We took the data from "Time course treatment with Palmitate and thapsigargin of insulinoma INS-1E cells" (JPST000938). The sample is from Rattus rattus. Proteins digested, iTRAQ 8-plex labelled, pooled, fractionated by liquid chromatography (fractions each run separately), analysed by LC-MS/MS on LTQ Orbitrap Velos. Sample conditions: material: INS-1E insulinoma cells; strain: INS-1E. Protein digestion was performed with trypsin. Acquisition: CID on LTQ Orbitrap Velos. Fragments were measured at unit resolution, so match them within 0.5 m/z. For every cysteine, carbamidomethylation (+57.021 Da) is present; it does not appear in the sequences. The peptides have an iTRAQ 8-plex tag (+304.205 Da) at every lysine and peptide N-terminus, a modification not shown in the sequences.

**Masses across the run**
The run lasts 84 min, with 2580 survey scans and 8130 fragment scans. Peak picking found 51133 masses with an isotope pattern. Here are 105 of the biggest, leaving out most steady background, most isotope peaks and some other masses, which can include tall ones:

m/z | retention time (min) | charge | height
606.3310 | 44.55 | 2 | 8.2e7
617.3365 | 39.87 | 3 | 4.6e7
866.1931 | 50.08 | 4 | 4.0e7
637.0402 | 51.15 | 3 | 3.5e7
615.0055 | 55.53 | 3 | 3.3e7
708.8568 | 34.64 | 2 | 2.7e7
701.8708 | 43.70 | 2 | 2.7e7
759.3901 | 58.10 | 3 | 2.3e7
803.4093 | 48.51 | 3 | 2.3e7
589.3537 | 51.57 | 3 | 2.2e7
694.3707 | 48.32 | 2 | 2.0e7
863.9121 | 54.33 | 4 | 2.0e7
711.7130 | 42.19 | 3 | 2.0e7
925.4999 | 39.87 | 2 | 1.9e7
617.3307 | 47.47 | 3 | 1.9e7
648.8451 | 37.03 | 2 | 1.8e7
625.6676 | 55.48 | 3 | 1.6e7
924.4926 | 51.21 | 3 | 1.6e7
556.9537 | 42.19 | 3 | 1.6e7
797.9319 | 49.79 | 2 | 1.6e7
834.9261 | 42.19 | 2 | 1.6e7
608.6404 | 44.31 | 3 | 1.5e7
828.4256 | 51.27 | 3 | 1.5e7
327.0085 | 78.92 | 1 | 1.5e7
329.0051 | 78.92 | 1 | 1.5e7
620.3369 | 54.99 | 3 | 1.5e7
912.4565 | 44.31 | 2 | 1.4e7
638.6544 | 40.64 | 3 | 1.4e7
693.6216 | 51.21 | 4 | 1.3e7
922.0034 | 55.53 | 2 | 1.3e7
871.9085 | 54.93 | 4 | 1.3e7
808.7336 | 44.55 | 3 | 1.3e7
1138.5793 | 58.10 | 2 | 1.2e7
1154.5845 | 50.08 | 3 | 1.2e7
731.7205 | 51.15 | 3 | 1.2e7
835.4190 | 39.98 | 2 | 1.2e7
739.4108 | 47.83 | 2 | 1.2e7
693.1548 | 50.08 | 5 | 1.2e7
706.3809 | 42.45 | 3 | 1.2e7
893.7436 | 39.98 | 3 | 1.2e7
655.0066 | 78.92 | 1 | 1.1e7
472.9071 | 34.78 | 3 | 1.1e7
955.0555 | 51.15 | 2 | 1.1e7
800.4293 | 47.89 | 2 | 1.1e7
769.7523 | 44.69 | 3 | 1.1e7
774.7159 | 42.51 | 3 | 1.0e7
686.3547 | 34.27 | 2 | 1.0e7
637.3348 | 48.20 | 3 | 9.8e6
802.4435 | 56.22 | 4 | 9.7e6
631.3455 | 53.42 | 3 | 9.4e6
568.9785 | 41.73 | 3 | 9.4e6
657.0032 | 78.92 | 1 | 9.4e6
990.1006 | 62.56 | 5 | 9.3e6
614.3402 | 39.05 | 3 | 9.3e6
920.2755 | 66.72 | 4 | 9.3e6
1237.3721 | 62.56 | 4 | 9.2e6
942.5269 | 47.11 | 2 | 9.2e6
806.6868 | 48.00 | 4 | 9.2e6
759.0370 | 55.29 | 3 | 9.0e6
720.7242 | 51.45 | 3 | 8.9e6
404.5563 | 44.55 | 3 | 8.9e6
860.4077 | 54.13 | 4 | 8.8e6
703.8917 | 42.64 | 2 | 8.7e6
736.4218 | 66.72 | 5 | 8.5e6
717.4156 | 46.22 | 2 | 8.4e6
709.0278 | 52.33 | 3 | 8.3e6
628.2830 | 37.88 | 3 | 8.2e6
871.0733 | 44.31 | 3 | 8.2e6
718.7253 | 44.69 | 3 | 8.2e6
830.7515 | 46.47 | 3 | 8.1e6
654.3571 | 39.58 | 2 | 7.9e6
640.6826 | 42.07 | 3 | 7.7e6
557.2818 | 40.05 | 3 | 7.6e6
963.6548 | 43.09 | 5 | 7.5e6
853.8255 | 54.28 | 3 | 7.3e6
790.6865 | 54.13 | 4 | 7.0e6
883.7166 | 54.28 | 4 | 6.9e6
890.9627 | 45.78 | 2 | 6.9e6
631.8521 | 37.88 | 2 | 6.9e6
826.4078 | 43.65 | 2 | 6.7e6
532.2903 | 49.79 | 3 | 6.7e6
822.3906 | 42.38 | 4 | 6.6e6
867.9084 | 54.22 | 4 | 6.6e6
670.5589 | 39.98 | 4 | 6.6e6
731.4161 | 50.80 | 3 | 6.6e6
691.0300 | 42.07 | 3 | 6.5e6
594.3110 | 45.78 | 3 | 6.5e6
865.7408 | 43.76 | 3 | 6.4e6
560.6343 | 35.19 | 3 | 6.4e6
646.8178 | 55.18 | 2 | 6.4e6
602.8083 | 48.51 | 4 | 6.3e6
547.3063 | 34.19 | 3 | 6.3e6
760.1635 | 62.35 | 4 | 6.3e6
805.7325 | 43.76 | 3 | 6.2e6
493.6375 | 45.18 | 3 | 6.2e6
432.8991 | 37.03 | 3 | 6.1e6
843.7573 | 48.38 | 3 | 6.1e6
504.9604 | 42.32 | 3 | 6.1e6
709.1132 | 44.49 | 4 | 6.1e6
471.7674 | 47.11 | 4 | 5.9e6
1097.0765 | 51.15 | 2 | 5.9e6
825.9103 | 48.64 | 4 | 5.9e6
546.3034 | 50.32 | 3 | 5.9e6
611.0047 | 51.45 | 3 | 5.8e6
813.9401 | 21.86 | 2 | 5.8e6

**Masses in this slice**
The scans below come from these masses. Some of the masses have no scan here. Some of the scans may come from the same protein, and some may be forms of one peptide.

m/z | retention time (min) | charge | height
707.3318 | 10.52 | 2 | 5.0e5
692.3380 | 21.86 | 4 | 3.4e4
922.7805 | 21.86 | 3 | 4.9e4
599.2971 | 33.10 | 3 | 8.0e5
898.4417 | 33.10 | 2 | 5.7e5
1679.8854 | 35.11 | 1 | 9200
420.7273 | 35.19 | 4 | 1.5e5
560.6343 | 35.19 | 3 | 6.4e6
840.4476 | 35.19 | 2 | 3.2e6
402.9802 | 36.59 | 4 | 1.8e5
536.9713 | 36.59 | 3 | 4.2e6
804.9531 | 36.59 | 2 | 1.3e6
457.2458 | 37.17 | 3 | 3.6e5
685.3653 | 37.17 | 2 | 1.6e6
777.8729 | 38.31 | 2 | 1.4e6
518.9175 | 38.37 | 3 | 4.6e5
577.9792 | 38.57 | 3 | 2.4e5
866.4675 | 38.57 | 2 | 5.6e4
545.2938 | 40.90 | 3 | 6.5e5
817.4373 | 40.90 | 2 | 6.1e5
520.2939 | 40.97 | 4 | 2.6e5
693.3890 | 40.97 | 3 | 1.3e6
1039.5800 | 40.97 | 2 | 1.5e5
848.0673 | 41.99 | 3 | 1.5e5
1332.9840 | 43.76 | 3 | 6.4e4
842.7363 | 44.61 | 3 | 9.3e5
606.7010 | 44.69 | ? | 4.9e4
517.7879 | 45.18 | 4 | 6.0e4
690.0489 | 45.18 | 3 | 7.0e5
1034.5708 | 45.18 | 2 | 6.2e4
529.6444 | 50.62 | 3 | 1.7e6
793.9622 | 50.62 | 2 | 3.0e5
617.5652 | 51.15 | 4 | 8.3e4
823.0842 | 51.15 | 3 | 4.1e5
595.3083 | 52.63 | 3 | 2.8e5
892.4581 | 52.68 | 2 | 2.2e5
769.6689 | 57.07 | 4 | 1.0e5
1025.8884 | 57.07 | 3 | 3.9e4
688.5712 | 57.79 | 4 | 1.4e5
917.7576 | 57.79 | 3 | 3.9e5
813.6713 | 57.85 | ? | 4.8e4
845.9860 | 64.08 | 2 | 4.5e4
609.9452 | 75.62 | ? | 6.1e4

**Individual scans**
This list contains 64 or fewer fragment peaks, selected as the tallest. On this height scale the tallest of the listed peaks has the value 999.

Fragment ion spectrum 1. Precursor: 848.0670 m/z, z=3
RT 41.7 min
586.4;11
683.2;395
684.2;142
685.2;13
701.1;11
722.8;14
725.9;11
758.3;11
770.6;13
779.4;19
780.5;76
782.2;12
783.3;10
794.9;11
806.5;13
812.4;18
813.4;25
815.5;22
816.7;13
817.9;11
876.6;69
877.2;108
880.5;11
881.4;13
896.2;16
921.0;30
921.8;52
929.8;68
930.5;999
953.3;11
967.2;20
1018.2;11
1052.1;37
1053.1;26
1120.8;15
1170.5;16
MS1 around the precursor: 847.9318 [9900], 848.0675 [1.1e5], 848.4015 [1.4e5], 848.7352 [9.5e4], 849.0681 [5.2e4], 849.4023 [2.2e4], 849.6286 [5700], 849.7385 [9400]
Matched peaks:
683.2	y6
967.2	y9 +ANV
929.8	y17²⁺
930.5	b14²⁺
Match: EM(diox)SADVVCM(ox)SLANVPPGEQR - 0.35; something unlisted - 0.65
Source protein: Splicing factor 3B subunit 3 (Sf3b3, E9PT66, Rattus norvegicus), if the peptide is right

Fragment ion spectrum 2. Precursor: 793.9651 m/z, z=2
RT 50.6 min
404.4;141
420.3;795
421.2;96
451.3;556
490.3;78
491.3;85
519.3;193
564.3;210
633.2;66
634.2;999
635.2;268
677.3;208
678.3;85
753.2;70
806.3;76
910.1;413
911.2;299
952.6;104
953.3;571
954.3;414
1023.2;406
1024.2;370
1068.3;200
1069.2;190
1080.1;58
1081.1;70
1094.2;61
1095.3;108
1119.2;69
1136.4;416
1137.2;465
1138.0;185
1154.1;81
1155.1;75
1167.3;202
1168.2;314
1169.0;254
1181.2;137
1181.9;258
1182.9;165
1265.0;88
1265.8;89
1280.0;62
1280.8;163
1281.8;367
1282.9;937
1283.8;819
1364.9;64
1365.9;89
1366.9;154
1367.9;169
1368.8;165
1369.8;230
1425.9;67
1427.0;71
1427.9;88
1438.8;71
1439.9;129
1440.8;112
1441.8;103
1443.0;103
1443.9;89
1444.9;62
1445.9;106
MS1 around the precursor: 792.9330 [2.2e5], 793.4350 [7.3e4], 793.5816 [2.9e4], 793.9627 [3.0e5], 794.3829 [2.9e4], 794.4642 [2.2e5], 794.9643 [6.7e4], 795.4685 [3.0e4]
Matched peaks:
451.3	y1 +K
564.3	y2 +I
677.3	y3 +L
806.3	y4 +E
953.3	y5 +F
1068.3	y6 +D
1167.3	y7 +V
420.3	b1 +D
519.3	b2 +V
634.2	b3 +D
910.1	b5 +FE
1023.2	b6 +L
1136.4	b7 +I
491.3	a2
753.2	a4
421.2	b1 iso1
635.2	b3 iso1
678.3	y3 iso1
911.2	b5 iso1
954.3	y5 iso1
Match: DVDFELIK - 0.99
Source protein: T-complex protein 1 subunit epsilon (Cct5, Q68FQ0, Rattus norvegicus)

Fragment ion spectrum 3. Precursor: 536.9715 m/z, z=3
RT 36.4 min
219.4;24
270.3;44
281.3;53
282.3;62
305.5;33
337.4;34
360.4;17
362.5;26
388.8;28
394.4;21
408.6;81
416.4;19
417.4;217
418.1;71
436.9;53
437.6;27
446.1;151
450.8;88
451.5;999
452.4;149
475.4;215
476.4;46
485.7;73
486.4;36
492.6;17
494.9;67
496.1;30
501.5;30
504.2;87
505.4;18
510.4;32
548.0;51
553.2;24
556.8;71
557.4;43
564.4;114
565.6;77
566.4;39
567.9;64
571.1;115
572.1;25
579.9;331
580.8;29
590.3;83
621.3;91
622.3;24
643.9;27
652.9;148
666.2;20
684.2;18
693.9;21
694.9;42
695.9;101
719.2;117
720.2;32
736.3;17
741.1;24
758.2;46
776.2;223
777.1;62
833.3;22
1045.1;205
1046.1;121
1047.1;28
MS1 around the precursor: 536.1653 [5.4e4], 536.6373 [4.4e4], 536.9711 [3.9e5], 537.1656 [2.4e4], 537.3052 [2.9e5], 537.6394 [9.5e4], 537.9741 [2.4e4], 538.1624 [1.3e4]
Matched peaks:
451.5	y1 +K
564.4	y2 +L
621.3	y3 +G
417.4	y5²⁺ +PD
446.1	y6²⁺ +G
510.4	y7²⁺ +E
567.9	y8²⁺ +D
475.4	b2 +GI
590.3	b3 +D
719.2	b4 +E
776.2	b5 +G
388.8	b5²⁺
494.9	b7²⁺ +PD
579.9	b9²⁺ +GL
452.4	y1 iso1
476.4	b2 iso1
622.3	y3 iso1
720.2	b4 iso1
777.1	b5 iso1
Match: GIDEGPDGLK - 0.99
Source protein: Glycerol-3-phosphate dehydrogenase [NAD(+)] (Gpd1l, D3ZAP9, Rattus norvegicus)

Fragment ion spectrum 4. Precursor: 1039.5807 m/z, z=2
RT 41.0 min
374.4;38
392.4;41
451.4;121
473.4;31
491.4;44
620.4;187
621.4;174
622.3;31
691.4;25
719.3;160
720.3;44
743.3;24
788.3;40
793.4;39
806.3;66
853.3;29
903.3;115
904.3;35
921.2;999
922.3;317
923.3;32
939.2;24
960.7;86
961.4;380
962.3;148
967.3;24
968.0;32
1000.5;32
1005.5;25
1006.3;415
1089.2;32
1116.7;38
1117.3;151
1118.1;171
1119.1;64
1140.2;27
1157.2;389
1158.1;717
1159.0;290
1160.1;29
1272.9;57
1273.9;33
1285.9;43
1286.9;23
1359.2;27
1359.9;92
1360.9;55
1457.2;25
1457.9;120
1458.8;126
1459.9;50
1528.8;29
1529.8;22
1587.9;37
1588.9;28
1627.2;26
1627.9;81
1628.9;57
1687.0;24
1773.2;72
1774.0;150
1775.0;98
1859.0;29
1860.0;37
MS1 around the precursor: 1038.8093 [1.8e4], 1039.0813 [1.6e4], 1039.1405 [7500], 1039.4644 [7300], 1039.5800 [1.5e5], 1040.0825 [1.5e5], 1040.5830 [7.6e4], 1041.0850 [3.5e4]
Matched peaks:
451.4	y1 +K
793.4	y5
961.4	y7 +PA
1158.1	y9 +PV
1272.9	y10 +D
1359.9	y11 +S
1458.8	y12 +V
1587.9	y13 +E
1687.0	y14 +V
392.4	b1 +S
491.4	b2 +V
620.4	b3 +E
719.3	b4 +V
806.3	b5 +S
921.2	b6 +D
1285.9	b10
1457.9	b12 +GD
1528.8	b13 +A
1627.9	b14 +V
473.4	b2-H2O
788.3	b5-H2O
903.3	b6-H2O
1000.5	b7-H2O
691.4	a4
720.3	b4 iso1
904.3	b6-H2O iso1
922.3	b6 iso1
962.3	y7 iso1
1159.0	y9 iso1
1273.9	y10 iso1
1286.9	b10 iso1
1360.9	y11 iso1
1459.9	y12 iso1
1529.8	b13 iso1
1588.9	y13 iso1
1628.9	b14 iso1
Match: SVEVSDPVPAGDAVK - 0.99
Source protein: Protein-glutamine gamma-glutamyltransferase 2 (Tgm2, Q9WVJ6, Rattus norvegicus)

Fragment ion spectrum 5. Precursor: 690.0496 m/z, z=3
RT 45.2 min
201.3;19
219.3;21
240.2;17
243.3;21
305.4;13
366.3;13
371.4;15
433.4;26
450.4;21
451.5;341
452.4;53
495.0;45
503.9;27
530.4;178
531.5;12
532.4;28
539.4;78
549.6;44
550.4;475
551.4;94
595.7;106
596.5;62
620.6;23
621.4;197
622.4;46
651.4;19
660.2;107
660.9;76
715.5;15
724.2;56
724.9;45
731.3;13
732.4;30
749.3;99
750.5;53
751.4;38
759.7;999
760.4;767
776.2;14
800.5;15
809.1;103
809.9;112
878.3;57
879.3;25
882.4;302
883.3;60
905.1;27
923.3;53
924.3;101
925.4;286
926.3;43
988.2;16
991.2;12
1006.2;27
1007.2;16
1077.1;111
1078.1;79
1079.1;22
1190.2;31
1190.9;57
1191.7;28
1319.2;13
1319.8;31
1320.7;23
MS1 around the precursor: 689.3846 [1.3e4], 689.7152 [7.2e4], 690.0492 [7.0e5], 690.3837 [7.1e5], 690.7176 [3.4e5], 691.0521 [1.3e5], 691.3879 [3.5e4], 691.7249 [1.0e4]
Matched peaks:
451.5	y1 +K
550.4	y2 +V
621.4	y3 +A
749.3	y4 +Q
503.9	b6²⁺
539.4	b7²⁺ +A
595.7	b8²⁺ +L
1319.8	b9 +E
660.2	b9²⁺
759.7	b11²⁺ +QA
732.4	y4-NH3
530.4	b7-H2O²⁺
452.4	y1 iso1
551.4	y2 iso1
622.4	y3 iso1
1320.7	b9 iso1
Match: QVDEETALEQAVK - 0.99
Source protein: Calcineurin-binding protein cabin-1 (Cabin1, O88480, Rattus norvegicus)

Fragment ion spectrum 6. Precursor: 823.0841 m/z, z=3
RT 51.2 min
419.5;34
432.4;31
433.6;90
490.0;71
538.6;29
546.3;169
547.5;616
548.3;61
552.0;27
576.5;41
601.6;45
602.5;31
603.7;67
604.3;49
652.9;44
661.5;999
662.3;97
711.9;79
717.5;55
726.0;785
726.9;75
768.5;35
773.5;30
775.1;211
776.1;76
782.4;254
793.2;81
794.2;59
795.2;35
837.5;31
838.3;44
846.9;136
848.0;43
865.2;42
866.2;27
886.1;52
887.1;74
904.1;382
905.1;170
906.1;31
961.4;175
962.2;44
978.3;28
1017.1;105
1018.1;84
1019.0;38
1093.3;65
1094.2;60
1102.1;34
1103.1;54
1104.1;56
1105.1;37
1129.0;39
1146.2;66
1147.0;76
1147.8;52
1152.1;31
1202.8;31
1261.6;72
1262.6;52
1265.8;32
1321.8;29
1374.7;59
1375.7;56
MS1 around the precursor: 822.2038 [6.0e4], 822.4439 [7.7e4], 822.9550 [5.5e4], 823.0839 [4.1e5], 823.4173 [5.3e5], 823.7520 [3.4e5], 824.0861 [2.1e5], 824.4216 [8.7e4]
Matched peaks:
546.3	y5
775.1	y7 +ND
904.1	y8 +E
1017.1	y9 +I
1146.2	y10 +E
865.2	b4
433.6	b4²⁺
978.3	b5 +L
1093.3	b6 +D
547.5	b6²⁺
726.0	b9²⁺ +LDE
782.4	b10²⁺ +I
846.9	b11²⁺ +E
961.4	b13²⁺ +ND
1147.0	b17²⁺
661.5	b8²⁺ or y6
793.2	y14-NH3²⁺ or y14-H2O²⁺
776.1	y7 iso1
866.2	b4 iso1
905.1	y8 iso1
1018.1	y9 iso1
Match: REFQLDLDEIENDNGTVR - 0.99
Source protein: Cytoskeleton-associated protein 5 (Ckap5, A0A8I6ALB1, Rattus norvegicus)

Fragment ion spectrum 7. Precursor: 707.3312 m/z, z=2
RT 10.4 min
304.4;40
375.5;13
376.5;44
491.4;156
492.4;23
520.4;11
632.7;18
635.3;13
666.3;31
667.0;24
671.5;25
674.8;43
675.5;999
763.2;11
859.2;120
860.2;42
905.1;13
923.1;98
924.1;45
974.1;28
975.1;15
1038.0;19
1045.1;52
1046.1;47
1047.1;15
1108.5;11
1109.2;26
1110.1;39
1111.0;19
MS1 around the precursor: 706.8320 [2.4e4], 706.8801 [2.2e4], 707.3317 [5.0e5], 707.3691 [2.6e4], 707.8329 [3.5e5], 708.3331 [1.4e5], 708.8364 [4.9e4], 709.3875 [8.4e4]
Matched peaks:
923.1	y8
491.4	b2 +AD
635.3	b4 +GS
763.2	b5 +Q
492.4	b2 iso1
924.1	y8 iso1
Match: ADGSQM(ox)AEER - 0.99
Source protein: N-alpha-acetyltransferase 35, NatC auxiliary subunit (Naa35, Q6DKG0, Rattus norvegicus)

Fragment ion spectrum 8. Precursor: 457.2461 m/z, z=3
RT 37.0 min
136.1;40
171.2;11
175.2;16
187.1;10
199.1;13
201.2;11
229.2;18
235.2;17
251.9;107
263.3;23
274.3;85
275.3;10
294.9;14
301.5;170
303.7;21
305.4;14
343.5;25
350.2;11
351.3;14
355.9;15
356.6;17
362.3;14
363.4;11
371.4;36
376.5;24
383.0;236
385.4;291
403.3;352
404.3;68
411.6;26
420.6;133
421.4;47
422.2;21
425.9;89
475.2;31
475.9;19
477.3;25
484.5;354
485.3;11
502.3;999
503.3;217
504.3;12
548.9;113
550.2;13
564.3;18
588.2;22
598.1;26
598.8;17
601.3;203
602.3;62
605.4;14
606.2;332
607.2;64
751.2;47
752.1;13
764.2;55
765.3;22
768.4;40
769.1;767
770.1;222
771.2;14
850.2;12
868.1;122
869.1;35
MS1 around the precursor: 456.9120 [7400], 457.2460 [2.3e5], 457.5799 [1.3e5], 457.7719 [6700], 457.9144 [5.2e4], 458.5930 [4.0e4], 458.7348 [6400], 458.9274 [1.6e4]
Matched peaks:
274.3	y2 +VR
403.3	y3 +E
502.3	y4 +V
251.9	y4²⁺
601.3	y5 +V
301.5	y5²⁺
764.2	y6 +Y
383.0	y6²⁺
477.3	b2 +DG
606.2	b3 +E
769.1	b4 +Y
385.4	b4²⁺
868.1	b5 +V
484.5	b6²⁺ +V
548.9	b7²⁺ +E
588.2	b3-H2O
425.9	b5-H2O²⁺
475.2	b6-H2O²⁺
136.1	Y immonium
404.3	y3 iso1
503.3	y4 iso1
602.3	y5 iso1
607.2	b3 iso1
765.3	y6 iso1
770.1	b4 iso1
869.1	b5 iso1
Match: DGEYVVEVR - 0.99
Source protein: Contactin-1 (Cntn1, Q63198, Rattus norvegicus)

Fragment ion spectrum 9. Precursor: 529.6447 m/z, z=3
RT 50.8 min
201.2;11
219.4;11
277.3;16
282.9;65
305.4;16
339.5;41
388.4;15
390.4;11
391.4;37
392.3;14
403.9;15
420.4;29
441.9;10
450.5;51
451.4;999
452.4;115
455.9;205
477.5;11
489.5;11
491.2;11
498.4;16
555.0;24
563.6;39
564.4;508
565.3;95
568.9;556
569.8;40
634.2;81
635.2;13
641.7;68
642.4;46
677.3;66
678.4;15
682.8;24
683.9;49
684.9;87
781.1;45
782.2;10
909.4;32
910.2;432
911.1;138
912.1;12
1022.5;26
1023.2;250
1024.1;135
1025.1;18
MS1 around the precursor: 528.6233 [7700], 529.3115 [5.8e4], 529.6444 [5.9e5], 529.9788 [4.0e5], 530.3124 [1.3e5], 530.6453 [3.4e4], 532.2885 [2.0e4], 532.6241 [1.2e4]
The same neutral mass as scan 2, in a different charge state and at about the same time. The peaks in common include that scan's b3, b5, b6, y1, y2 and y3.
Matched peaks:
451.4	y1 +K
564.4	y2 +I
677.3	y3 +L
634.2	b3 +DVD
781.1	b4 +F
910.2	b5 +E
455.9	b5²⁺
1023.2	b6 +L
568.9	b7²⁺ +I
452.4	y1 iso1
565.3	y2 iso1
635.2	b3 iso1
678.4	y3 iso1
782.2	b4 iso1
911.1	b5 iso1
1024.1	b6 iso1
Match: DVDFELIK - 0.99
Source protein: T-complex protein 1 subunit epsilon (Cct5, Q68FQ0, Rattus norvegicus)

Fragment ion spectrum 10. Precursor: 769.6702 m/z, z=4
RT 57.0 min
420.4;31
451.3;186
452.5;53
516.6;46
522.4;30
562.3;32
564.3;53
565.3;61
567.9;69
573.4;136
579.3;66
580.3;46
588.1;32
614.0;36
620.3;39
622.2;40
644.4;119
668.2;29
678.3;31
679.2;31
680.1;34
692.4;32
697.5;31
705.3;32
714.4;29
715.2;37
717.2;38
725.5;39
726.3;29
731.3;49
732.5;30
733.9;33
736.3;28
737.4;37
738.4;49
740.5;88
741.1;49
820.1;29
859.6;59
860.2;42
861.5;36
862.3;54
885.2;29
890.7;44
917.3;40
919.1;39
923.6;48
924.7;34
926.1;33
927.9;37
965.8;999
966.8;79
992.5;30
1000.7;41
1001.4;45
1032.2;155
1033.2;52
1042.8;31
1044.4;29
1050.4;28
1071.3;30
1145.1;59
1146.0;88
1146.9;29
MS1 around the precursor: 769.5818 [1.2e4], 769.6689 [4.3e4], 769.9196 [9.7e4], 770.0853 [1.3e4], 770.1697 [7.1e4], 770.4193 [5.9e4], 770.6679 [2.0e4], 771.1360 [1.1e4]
Matched peaks:
451.3	y1 +K
564.3	y2 +L
692.4	y3 +Q
965.8	y14²⁺
565.3	b2 +LM(ox)
573.4	b8²⁺
644.4	b3-H2O
452.5	y1 iso1
Match: LM(ox)PLEAGIPDPPNM(ox)SEELIQLK - 0.90
Source protein: B-TFIID TATA-box binding protein associated factor 1 (Btaf1, F1LW16, Rattus norvegicus)

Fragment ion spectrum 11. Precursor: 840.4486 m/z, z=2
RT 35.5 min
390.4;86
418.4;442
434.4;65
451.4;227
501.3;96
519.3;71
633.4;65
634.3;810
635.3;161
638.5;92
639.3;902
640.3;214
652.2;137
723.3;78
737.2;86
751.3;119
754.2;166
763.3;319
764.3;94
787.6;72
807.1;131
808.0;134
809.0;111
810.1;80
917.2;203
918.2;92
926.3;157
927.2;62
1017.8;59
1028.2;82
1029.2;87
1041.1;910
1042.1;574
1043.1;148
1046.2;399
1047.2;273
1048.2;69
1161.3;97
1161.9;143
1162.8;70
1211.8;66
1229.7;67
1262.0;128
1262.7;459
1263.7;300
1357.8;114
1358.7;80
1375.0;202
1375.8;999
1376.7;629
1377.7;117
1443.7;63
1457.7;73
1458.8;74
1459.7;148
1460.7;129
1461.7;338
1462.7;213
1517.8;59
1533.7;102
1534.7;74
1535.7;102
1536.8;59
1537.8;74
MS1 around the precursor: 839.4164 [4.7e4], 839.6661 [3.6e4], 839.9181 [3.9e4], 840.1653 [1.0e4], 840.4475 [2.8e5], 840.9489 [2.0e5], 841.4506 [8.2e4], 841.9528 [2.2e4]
Matched peaks:
451.4	y1 +K
639.3	y3 +ST
754.2	y4 +D
917.2	y5 +Y
1046.2	y6 +E
1161.3	y7 +D
1262.7	y8 +T
418.4	b1 +L
519.3	b2 +T
634.3	b3 +D
763.3	b4 +E
926.3	b5 +Y
1229.7	b8 +DST
737.2	y4-NH3
501.3	b2-H2O
635.3	b3 iso1
640.3	y3 iso1
764.3	b4 iso1
918.2	y5 iso1
927.2	b5 iso1
1047.2	y6 iso1
1263.7	y8 iso1
Match: LTDEYDSTK - 0.99
Source protein: Secretogranin-3 (Scg3, P47868, Rattus norvegicus)

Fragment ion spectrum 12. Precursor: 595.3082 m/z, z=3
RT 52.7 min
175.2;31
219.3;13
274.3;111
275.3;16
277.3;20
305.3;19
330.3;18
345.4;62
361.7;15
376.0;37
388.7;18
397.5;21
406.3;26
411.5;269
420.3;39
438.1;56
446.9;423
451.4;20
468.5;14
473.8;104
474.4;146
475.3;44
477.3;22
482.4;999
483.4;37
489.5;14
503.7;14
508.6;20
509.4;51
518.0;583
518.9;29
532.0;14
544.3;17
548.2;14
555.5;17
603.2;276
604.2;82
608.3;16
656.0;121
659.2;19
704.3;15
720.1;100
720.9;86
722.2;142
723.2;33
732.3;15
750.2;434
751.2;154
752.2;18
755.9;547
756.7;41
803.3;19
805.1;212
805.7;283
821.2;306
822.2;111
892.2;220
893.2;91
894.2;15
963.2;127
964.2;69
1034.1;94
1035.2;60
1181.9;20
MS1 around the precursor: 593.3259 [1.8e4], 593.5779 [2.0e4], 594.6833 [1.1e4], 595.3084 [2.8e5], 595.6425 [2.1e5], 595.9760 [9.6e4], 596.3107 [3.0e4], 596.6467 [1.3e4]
Matched peaks:
603.2	y5
750.2	y6 +F
446.9	y8²⁺ +AA
722.2	b4
1034.1	b8
518.0	b8²⁺
656.0	b10²⁺ +FE
720.1	b11²⁺ +E
755.9	b12²⁺ +A
805.7	b13²⁺ +V
508.6	b8-H2O²⁺
411.5	y7²⁺ or b5²⁺
482.4	y9²⁺ or b7²⁺
821.2	y7 or b5
892.2	y8 or b6
963.2	y9 or b7
604.2	y5 iso1
723.2	b4 iso1
751.2	y6 iso1
1035.2	b8 iso1
Match: DSTNVAAAFEEAVR - 0.99
Source protein: Ras-related protein Rab-9A (Rab9a, Q99P75, Rattus norvegicus)

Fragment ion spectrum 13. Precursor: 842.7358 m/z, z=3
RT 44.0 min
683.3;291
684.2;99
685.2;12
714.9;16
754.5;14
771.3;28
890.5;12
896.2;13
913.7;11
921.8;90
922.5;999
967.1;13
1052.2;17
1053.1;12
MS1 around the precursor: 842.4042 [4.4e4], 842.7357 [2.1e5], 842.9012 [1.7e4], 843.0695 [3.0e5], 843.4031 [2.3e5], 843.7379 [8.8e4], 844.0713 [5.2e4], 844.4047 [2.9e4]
Matched peaks:
683.3	y6
922.5	b14²⁺
771.3	b11-H2O²⁺
684.2	y6 iso1
Match: EM(ox)SADVVCM(ox)SLANVPPGEQR - 0.60; something unlisted - 0.40
Source protein: Splicing factor 3B subunit 3 (Sf3b3, E9PT66, Rattus norvegicus), if the peptide is right

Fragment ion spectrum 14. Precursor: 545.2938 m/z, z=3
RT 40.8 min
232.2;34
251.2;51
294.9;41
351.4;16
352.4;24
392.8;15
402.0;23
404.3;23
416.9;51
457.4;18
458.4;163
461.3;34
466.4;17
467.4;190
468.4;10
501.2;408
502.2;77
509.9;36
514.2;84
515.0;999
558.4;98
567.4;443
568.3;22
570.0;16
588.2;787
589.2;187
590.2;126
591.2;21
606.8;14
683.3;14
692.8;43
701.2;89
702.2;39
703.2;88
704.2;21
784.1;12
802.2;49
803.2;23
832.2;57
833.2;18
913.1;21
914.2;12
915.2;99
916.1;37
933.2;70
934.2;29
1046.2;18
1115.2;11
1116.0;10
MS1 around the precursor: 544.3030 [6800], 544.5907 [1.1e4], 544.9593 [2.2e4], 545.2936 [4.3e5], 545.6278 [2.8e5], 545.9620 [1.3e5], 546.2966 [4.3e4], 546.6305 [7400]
Matched peaks:
501.2	y5
251.2	y5²⁺
588.2	y6 +S
701.2	y7 +I
802.2	y8 +T
461.3	b2 +GV
703.2	b4 +EI
832.2	b5 +E
933.2	b6 +T
467.4	b6²⁺
567.4	b8²⁺ +IS
515.0	b7-H2O²⁺
558.4	b8-H2O²⁺
692.8	b11-H2O²⁺
514.2	y10-NH3²⁺ or y10-H2O²⁺
502.2	y5 iso1
589.2	y6 iso1
702.2	y7 iso1
704.2	b4 iso1
803.2	y8 iso1
833.2	b5 iso1
934.2	b6 iso1
Match: GVEIETISPGDGR - 0.99
Source protein: Peptidyl-prolyl cis-trans isomerase FKBP1B (Fkbp1b, P97534, Rattus norvegicus)

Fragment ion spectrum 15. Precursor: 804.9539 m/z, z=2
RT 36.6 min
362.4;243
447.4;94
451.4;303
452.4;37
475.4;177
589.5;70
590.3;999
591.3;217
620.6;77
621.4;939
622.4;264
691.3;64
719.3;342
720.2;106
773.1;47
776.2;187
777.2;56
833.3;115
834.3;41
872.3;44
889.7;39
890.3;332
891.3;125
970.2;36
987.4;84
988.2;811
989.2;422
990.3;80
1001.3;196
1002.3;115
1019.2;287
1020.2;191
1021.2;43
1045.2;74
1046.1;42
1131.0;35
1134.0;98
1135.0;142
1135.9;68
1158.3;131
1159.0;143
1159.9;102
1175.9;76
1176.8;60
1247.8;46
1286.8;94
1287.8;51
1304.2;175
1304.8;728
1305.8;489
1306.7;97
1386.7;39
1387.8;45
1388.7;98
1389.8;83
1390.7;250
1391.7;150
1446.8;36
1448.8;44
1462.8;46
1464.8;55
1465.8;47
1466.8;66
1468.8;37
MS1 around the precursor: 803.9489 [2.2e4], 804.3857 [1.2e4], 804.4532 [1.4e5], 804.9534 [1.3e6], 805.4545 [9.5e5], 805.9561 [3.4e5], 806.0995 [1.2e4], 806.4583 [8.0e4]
Same neutral mass as scan 3, at another charge and at about the same time. Shared peaks include scan 3's b2, b3, b4, b5, y1 and y3.
Matched peaks:
451.4	y1 +K
621.4	y3 +GL
833.3	y5 +PD
890.3	y6 +G
1247.8	y9 +IDE
362.4	b1 +G
475.4	b2 +I
590.3	b3 +D
719.3	b4 +E
776.2	b5 +G
988.2	b7 +PD
872.3	y6-H2O
447.4	a2
691.3	a4
452.4	y1 iso1
591.3	b3 iso1
622.4	y3 iso1
720.2	b4 iso1
777.2	b5 iso1
834.3	y5 iso1
891.3	y6 iso1
989.2	b7 iso1
Match: GIDEGPDGLK - 0.99
Source protein: Glycerol-3-phosphate dehydrogenase [NAD(+)] (Gpd1l, D3ZAP9, Rattus norvegicus)

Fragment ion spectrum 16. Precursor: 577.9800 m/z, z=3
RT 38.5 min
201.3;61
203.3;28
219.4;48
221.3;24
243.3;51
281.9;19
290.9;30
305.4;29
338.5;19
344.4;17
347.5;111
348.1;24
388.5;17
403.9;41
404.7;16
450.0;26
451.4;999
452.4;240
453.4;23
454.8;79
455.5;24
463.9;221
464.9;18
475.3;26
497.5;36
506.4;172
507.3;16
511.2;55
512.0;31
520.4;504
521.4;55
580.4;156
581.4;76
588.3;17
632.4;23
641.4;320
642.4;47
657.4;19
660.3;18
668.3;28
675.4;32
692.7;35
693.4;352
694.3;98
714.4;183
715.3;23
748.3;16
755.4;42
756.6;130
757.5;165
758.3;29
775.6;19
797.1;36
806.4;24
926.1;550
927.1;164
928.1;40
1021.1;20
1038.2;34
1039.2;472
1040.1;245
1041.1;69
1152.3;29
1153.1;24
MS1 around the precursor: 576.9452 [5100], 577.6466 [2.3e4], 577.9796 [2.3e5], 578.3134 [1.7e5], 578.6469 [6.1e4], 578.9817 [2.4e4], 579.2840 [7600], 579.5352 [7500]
Matched peaks:
451.4	y1 +K
580.4	y2 +E
290.9	y2²⁺
693.4	y3 +L
347.5	y3²⁺
806.4	y4 +I
403.9	y4²⁺
668.3	b3 +M(ox)TD
926.1	b5 +EE
463.9	b5²⁺
1039.2	b6 +I
520.4	b6²⁺
675.4	y3-H2O
454.8	b5-H2O²⁺
511.2	b6-H2O²⁺
452.4	y1 iso1
581.4	y2 iso1
694.3	y3 iso1
927.1	b5 iso1
1040.1	b6 iso1
Match: M(ox)TDEEILEK - 0.99
Source protein: Serine/threonine-protein kinase PAK 3 (Pak3, Q62829, Rattus norvegicus)

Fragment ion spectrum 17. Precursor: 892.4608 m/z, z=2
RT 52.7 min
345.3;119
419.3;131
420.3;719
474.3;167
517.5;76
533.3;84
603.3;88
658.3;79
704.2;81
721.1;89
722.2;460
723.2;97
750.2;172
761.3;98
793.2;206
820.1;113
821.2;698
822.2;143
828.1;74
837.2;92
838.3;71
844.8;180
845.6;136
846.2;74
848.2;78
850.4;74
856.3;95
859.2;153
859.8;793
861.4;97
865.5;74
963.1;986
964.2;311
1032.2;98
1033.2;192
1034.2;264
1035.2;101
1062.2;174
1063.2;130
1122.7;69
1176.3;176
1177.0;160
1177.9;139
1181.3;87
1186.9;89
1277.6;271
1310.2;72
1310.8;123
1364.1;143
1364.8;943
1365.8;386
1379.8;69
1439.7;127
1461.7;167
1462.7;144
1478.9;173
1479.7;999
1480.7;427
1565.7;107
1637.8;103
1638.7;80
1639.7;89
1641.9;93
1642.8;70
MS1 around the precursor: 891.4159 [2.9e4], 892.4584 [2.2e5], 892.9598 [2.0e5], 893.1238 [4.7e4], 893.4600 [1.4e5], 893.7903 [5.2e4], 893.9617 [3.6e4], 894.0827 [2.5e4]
The same neutral mass as scan 12, in a different charge state and at about the same time. Shared peaks include that scan's b4, b8, y5 and y6.
Matched peaks:
345.3	y3 +AVR
474.3	y4 +E
603.3	y5 +E
750.2	y6 +F
963.1	y9 +AAA
1062.2	y10 +V
1176.3	y11 +N
1277.6	y12 +T
1364.8	y13 +S
420.3	b1 +D
722.2	b4 +STN
1034.2	b8
1181.3	b9 +F
1310.2	b10 +E
1439.7	b11 +E
704.2	b4-H2O
793.2	a5
821.2	y7 or b5
723.2	b4 iso1
964.2	y9 iso1
1035.2	b8 iso1
1063.2	y10 iso1
1365.8	y13 iso1
Match: DSTNVAAAFEEAVR - 0.99
Source protein: Ras-related protein Rab-9A (Rab9a, Q99P75, Rattus norvegicus)

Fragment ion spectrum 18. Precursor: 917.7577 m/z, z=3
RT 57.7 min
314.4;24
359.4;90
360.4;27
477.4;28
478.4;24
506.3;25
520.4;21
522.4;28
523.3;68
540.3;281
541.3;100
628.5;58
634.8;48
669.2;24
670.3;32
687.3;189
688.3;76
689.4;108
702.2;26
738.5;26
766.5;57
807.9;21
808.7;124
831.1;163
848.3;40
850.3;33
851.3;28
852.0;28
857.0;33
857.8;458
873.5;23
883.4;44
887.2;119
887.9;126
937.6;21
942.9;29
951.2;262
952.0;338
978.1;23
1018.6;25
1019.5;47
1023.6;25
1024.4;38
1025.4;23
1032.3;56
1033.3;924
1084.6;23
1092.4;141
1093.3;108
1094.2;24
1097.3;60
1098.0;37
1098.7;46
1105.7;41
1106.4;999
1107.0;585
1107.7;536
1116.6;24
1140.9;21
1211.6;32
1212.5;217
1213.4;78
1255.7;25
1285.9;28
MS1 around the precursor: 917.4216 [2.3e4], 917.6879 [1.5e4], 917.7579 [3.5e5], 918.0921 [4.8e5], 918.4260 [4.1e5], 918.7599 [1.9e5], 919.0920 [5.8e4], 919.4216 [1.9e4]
Matched peaks:
540.3	y4
687.3	y5 +F
850.3	y6 +Y
1116.6	y17²⁺
520.4	b2 +TN
1255.7	b8
766.5	b10²⁺ +FE
831.1	b11²⁺ +E
887.9	b12²⁺ +L
951.2	b13²⁺ +Q
1033.3	b14²⁺ +Y
689.4	b14³⁺
1106.4	b15²⁺ +F
1212.5	b17²⁺ +PN
808.7	b17³⁺
857.8	b18³⁺ +F
670.3	y5-NH3
1107.7	y17-H2O²⁺
541.3	y4 iso1
688.3	y5 iso1
Match: TNPHRDDDFEELQYFPNFY - 0.99
Source protein: Secretogranin-3 (Scg3, P47868, Rattus norvegicus)

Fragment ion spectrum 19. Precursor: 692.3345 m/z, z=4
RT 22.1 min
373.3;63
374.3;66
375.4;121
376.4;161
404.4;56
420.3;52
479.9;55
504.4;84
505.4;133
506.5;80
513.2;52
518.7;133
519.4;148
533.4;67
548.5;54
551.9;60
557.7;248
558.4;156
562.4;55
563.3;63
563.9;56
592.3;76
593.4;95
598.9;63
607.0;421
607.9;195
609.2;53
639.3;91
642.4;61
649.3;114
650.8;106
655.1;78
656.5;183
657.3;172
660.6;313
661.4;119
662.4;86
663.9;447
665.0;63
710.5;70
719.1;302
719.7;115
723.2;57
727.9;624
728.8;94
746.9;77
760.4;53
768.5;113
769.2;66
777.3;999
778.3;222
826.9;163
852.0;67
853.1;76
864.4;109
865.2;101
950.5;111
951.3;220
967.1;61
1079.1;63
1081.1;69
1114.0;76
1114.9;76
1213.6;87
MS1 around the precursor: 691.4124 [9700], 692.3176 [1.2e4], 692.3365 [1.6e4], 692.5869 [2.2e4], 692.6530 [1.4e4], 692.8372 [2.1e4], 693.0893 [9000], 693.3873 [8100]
Matched peaks:
663.9	y9²⁺
727.9	y10²⁺ +Q
777.3	y11²⁺ +V
518.7	y11³⁺
826.9	y12²⁺ +V
639.3	y14³⁺ +DM(ox)
420.3	b1 +D
723.2	b4 +SSE
1213.6	b8
719.1	y10-H2O²⁺ or y16-H2O³⁺
Match: DSSEEDM(ox)VVQNSNDTTSKR - 0.99
Source protein: Bromodomain PHD finger transcription factor (Bptf, A0A8I5ZVH2, Rattus norvegicus)

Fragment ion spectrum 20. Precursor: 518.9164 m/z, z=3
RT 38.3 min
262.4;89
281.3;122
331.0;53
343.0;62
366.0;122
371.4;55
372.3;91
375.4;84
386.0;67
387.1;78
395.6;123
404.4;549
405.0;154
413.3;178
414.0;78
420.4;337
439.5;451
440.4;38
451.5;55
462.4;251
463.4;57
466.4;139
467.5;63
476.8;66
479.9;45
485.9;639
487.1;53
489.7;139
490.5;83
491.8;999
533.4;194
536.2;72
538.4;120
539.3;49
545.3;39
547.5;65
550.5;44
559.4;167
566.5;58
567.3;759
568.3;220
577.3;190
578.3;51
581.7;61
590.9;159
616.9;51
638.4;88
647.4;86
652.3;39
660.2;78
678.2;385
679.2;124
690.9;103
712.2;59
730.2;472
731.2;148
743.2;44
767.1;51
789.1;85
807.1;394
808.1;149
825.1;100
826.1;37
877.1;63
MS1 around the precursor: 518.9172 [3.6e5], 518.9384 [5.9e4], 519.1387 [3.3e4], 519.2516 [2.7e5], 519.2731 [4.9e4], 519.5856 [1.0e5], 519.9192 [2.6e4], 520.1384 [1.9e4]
Matched peaks:
262.4	y2 +SR
375.4	y3 +I
462.4	y4 +S
577.3	y5 +D
678.2	y6 +T
413.3	y7²⁺ +M(ox)
420.4	b1 +D
567.3	b2 +F
730.2	b3 +Y
489.7	b5²⁺ +M(ox)T
547.5	b6²⁺ +D
590.9	b7²⁺ +S
647.4	b8²⁺ +I
690.9	b9²⁺ +S
538.4	b6-H2O²⁺
638.4	b8-H2O²⁺
463.4	y4 iso1
578.3	y5 iso1
679.2	y6 iso1
731.2	b3 iso1
Match: DFYM(ox)TDSISR - 0.99
Source protein: NADH-ubiquinone oxidoreductase 75 kDa subunit, mitochondrial (Ndufs1, Q66HF1, Rattus norvegicus)

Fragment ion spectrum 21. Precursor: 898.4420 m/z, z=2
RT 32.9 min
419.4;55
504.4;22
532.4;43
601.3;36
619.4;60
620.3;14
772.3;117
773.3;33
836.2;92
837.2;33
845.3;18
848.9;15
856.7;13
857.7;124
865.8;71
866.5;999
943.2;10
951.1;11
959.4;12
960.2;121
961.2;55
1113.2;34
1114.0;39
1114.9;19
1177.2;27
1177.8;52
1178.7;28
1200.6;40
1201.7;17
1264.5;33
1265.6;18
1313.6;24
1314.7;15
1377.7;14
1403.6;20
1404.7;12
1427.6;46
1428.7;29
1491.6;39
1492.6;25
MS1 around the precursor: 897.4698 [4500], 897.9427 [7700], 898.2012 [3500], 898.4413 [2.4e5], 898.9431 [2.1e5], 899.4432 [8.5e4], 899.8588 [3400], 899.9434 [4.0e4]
Matched peaks:
836.2	y8
1264.5	y12
419.4	b1 +N
532.4	b2 +L
619.4	b3 +S
960.2	b6 +PED
601.3	b3-H2O
504.4	a2
620.3	b3 iso1
837.2	y8 iso1
961.2	b6 iso1
1265.6	y12 iso1
Match: NLSPEDGGSIEAM(ox)R - 0.90
Source protein: WD repeat domain 36 (Wdr36, F1MA04, Rattus norvegicus)

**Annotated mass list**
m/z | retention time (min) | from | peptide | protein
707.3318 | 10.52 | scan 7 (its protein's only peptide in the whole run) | ADGSQM(ox)AEER | Naa35 (rests on one peptide)
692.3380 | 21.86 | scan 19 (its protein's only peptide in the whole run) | DSSEEDM(ox)VVQNSNDTTSKR | Bptf (rests on one peptide)
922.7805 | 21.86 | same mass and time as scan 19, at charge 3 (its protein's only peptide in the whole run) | DSSEEDM(ox)VVQNSNDTTSKR | Bptf (rests on one peptide)
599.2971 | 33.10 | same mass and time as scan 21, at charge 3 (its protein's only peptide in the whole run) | NLSPEDGGSIEAM(ox)R | Wdr36 (rests on one peptide)
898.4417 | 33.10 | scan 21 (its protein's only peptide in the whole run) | NLSPEDGGSIEAM(ox)R | Wdr36 (rests on one peptide)
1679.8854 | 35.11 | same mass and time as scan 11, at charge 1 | LTDEYDSTK | Scg3
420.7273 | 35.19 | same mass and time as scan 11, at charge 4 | LTDEYDSTK | Scg3
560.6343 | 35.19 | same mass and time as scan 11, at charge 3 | LTDEYDSTK | Scg3
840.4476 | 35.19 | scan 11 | LTDEYDSTK | Scg3
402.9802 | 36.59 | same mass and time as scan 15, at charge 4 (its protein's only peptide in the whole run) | GIDEGPDGLK | Gpd1l (rests on one peptide)
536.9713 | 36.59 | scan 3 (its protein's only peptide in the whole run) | GIDEGPDGLK | Gpd1l (rests on one peptide)
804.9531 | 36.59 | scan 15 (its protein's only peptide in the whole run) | GIDEGPDGLK | Gpd1l (rests on one peptide)
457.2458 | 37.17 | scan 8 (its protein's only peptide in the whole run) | DGEYVVEVR | Cntn1 (rests on one peptide)
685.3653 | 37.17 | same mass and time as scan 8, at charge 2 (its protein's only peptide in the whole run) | DGEYVVEVR | Cntn1 (rests on one peptide)
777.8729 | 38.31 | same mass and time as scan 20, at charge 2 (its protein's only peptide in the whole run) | DFYM(ox)TDSISR | Ndufs1 (rests on one peptide)
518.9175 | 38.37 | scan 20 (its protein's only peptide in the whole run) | DFYM(ox)TDSISR | Ndufs1 (rests on one peptide)
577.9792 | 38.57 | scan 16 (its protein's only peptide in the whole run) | M(ox)TDEEILEK | Pak3 (rests on one peptide)
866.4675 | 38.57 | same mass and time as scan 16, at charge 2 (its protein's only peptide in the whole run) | M(ox)TDEEILEK | Pak3 (rests on one peptide)
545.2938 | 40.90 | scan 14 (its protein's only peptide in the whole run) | GVEIETISPGDGR | Fkbp1b (rests on one peptide)
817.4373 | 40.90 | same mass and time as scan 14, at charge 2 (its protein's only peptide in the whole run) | GVEIETISPGDGR | Fkbp1b (rests on one peptide)
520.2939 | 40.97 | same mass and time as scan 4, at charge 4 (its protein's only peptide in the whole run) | SVEVSDPVPAGDAVK | Tgm2 (rests on one peptide)
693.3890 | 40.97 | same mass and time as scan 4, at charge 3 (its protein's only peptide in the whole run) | SVEVSDPVPAGDAVK | Tgm2 (rests on one peptide)
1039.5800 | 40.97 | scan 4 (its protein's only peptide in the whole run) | SVEVSDPVPAGDAVK | Tgm2 (rests on one peptide)
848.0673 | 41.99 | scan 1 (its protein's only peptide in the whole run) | EM(diox)SADVVCM(ox)SLANVPPGEQR (only a guess) | Sf3b3, if the peptide is right (rests on one peptide)
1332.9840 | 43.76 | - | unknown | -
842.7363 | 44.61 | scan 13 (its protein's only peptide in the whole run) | EM(ox)SADVVCM(ox)SLANVPPGEQR (uncertain) | Sf3b3, if the peptide is right (rests on one peptide)
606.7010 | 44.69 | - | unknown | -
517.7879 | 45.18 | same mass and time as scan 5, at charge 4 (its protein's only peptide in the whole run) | QVDEETALEQAVK | Cabin1 (rests on one peptide)
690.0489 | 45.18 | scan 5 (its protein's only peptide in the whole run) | QVDEETALEQAVK | Cabin1 (rests on one peptide)
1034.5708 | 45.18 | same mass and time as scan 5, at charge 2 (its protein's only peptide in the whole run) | QVDEETALEQAVK | Cabin1 (rests on one peptide)
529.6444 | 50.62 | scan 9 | DVDFELIK | Cct5
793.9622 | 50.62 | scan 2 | DVDFELIK | Cct5
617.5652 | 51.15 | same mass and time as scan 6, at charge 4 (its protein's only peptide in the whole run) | REFQLDLDEIENDNGTVR | Ckap5 (rests on one peptide)
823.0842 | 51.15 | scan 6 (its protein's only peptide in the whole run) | REFQLDLDEIENDNGTVR | Ckap5 (rests on one peptide)
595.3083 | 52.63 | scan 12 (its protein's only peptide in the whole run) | DSTNVAAAFEEAVR | Rab9a (rests on one peptide)
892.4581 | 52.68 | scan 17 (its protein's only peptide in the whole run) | DSTNVAAAFEEAVR | Rab9a (rests on one peptide)
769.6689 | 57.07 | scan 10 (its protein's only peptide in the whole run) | LM(ox)PLEAGIPDPPNM(ox)SEELIQLK | Btaf1 (rests on one peptide)
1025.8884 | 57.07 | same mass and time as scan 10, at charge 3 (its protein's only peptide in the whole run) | LM(ox)PLEAGIPDPPNM(ox)SEELIQLK | Btaf1 (rests on one peptide)
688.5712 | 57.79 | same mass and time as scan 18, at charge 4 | TNPHRDDDFEELQYFPNFY | Scg3
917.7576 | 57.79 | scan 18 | TNPHRDDDFEELQYFPNFY | Scg3
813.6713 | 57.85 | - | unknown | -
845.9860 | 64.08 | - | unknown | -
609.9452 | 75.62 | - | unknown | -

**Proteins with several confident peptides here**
- Scans 11 and 18: 2 peptides of Secretogranin-3 (Scg3, P47868, Rattus norvegicus). These scans cover residues 119-127 and 266-284 of its 471 residues.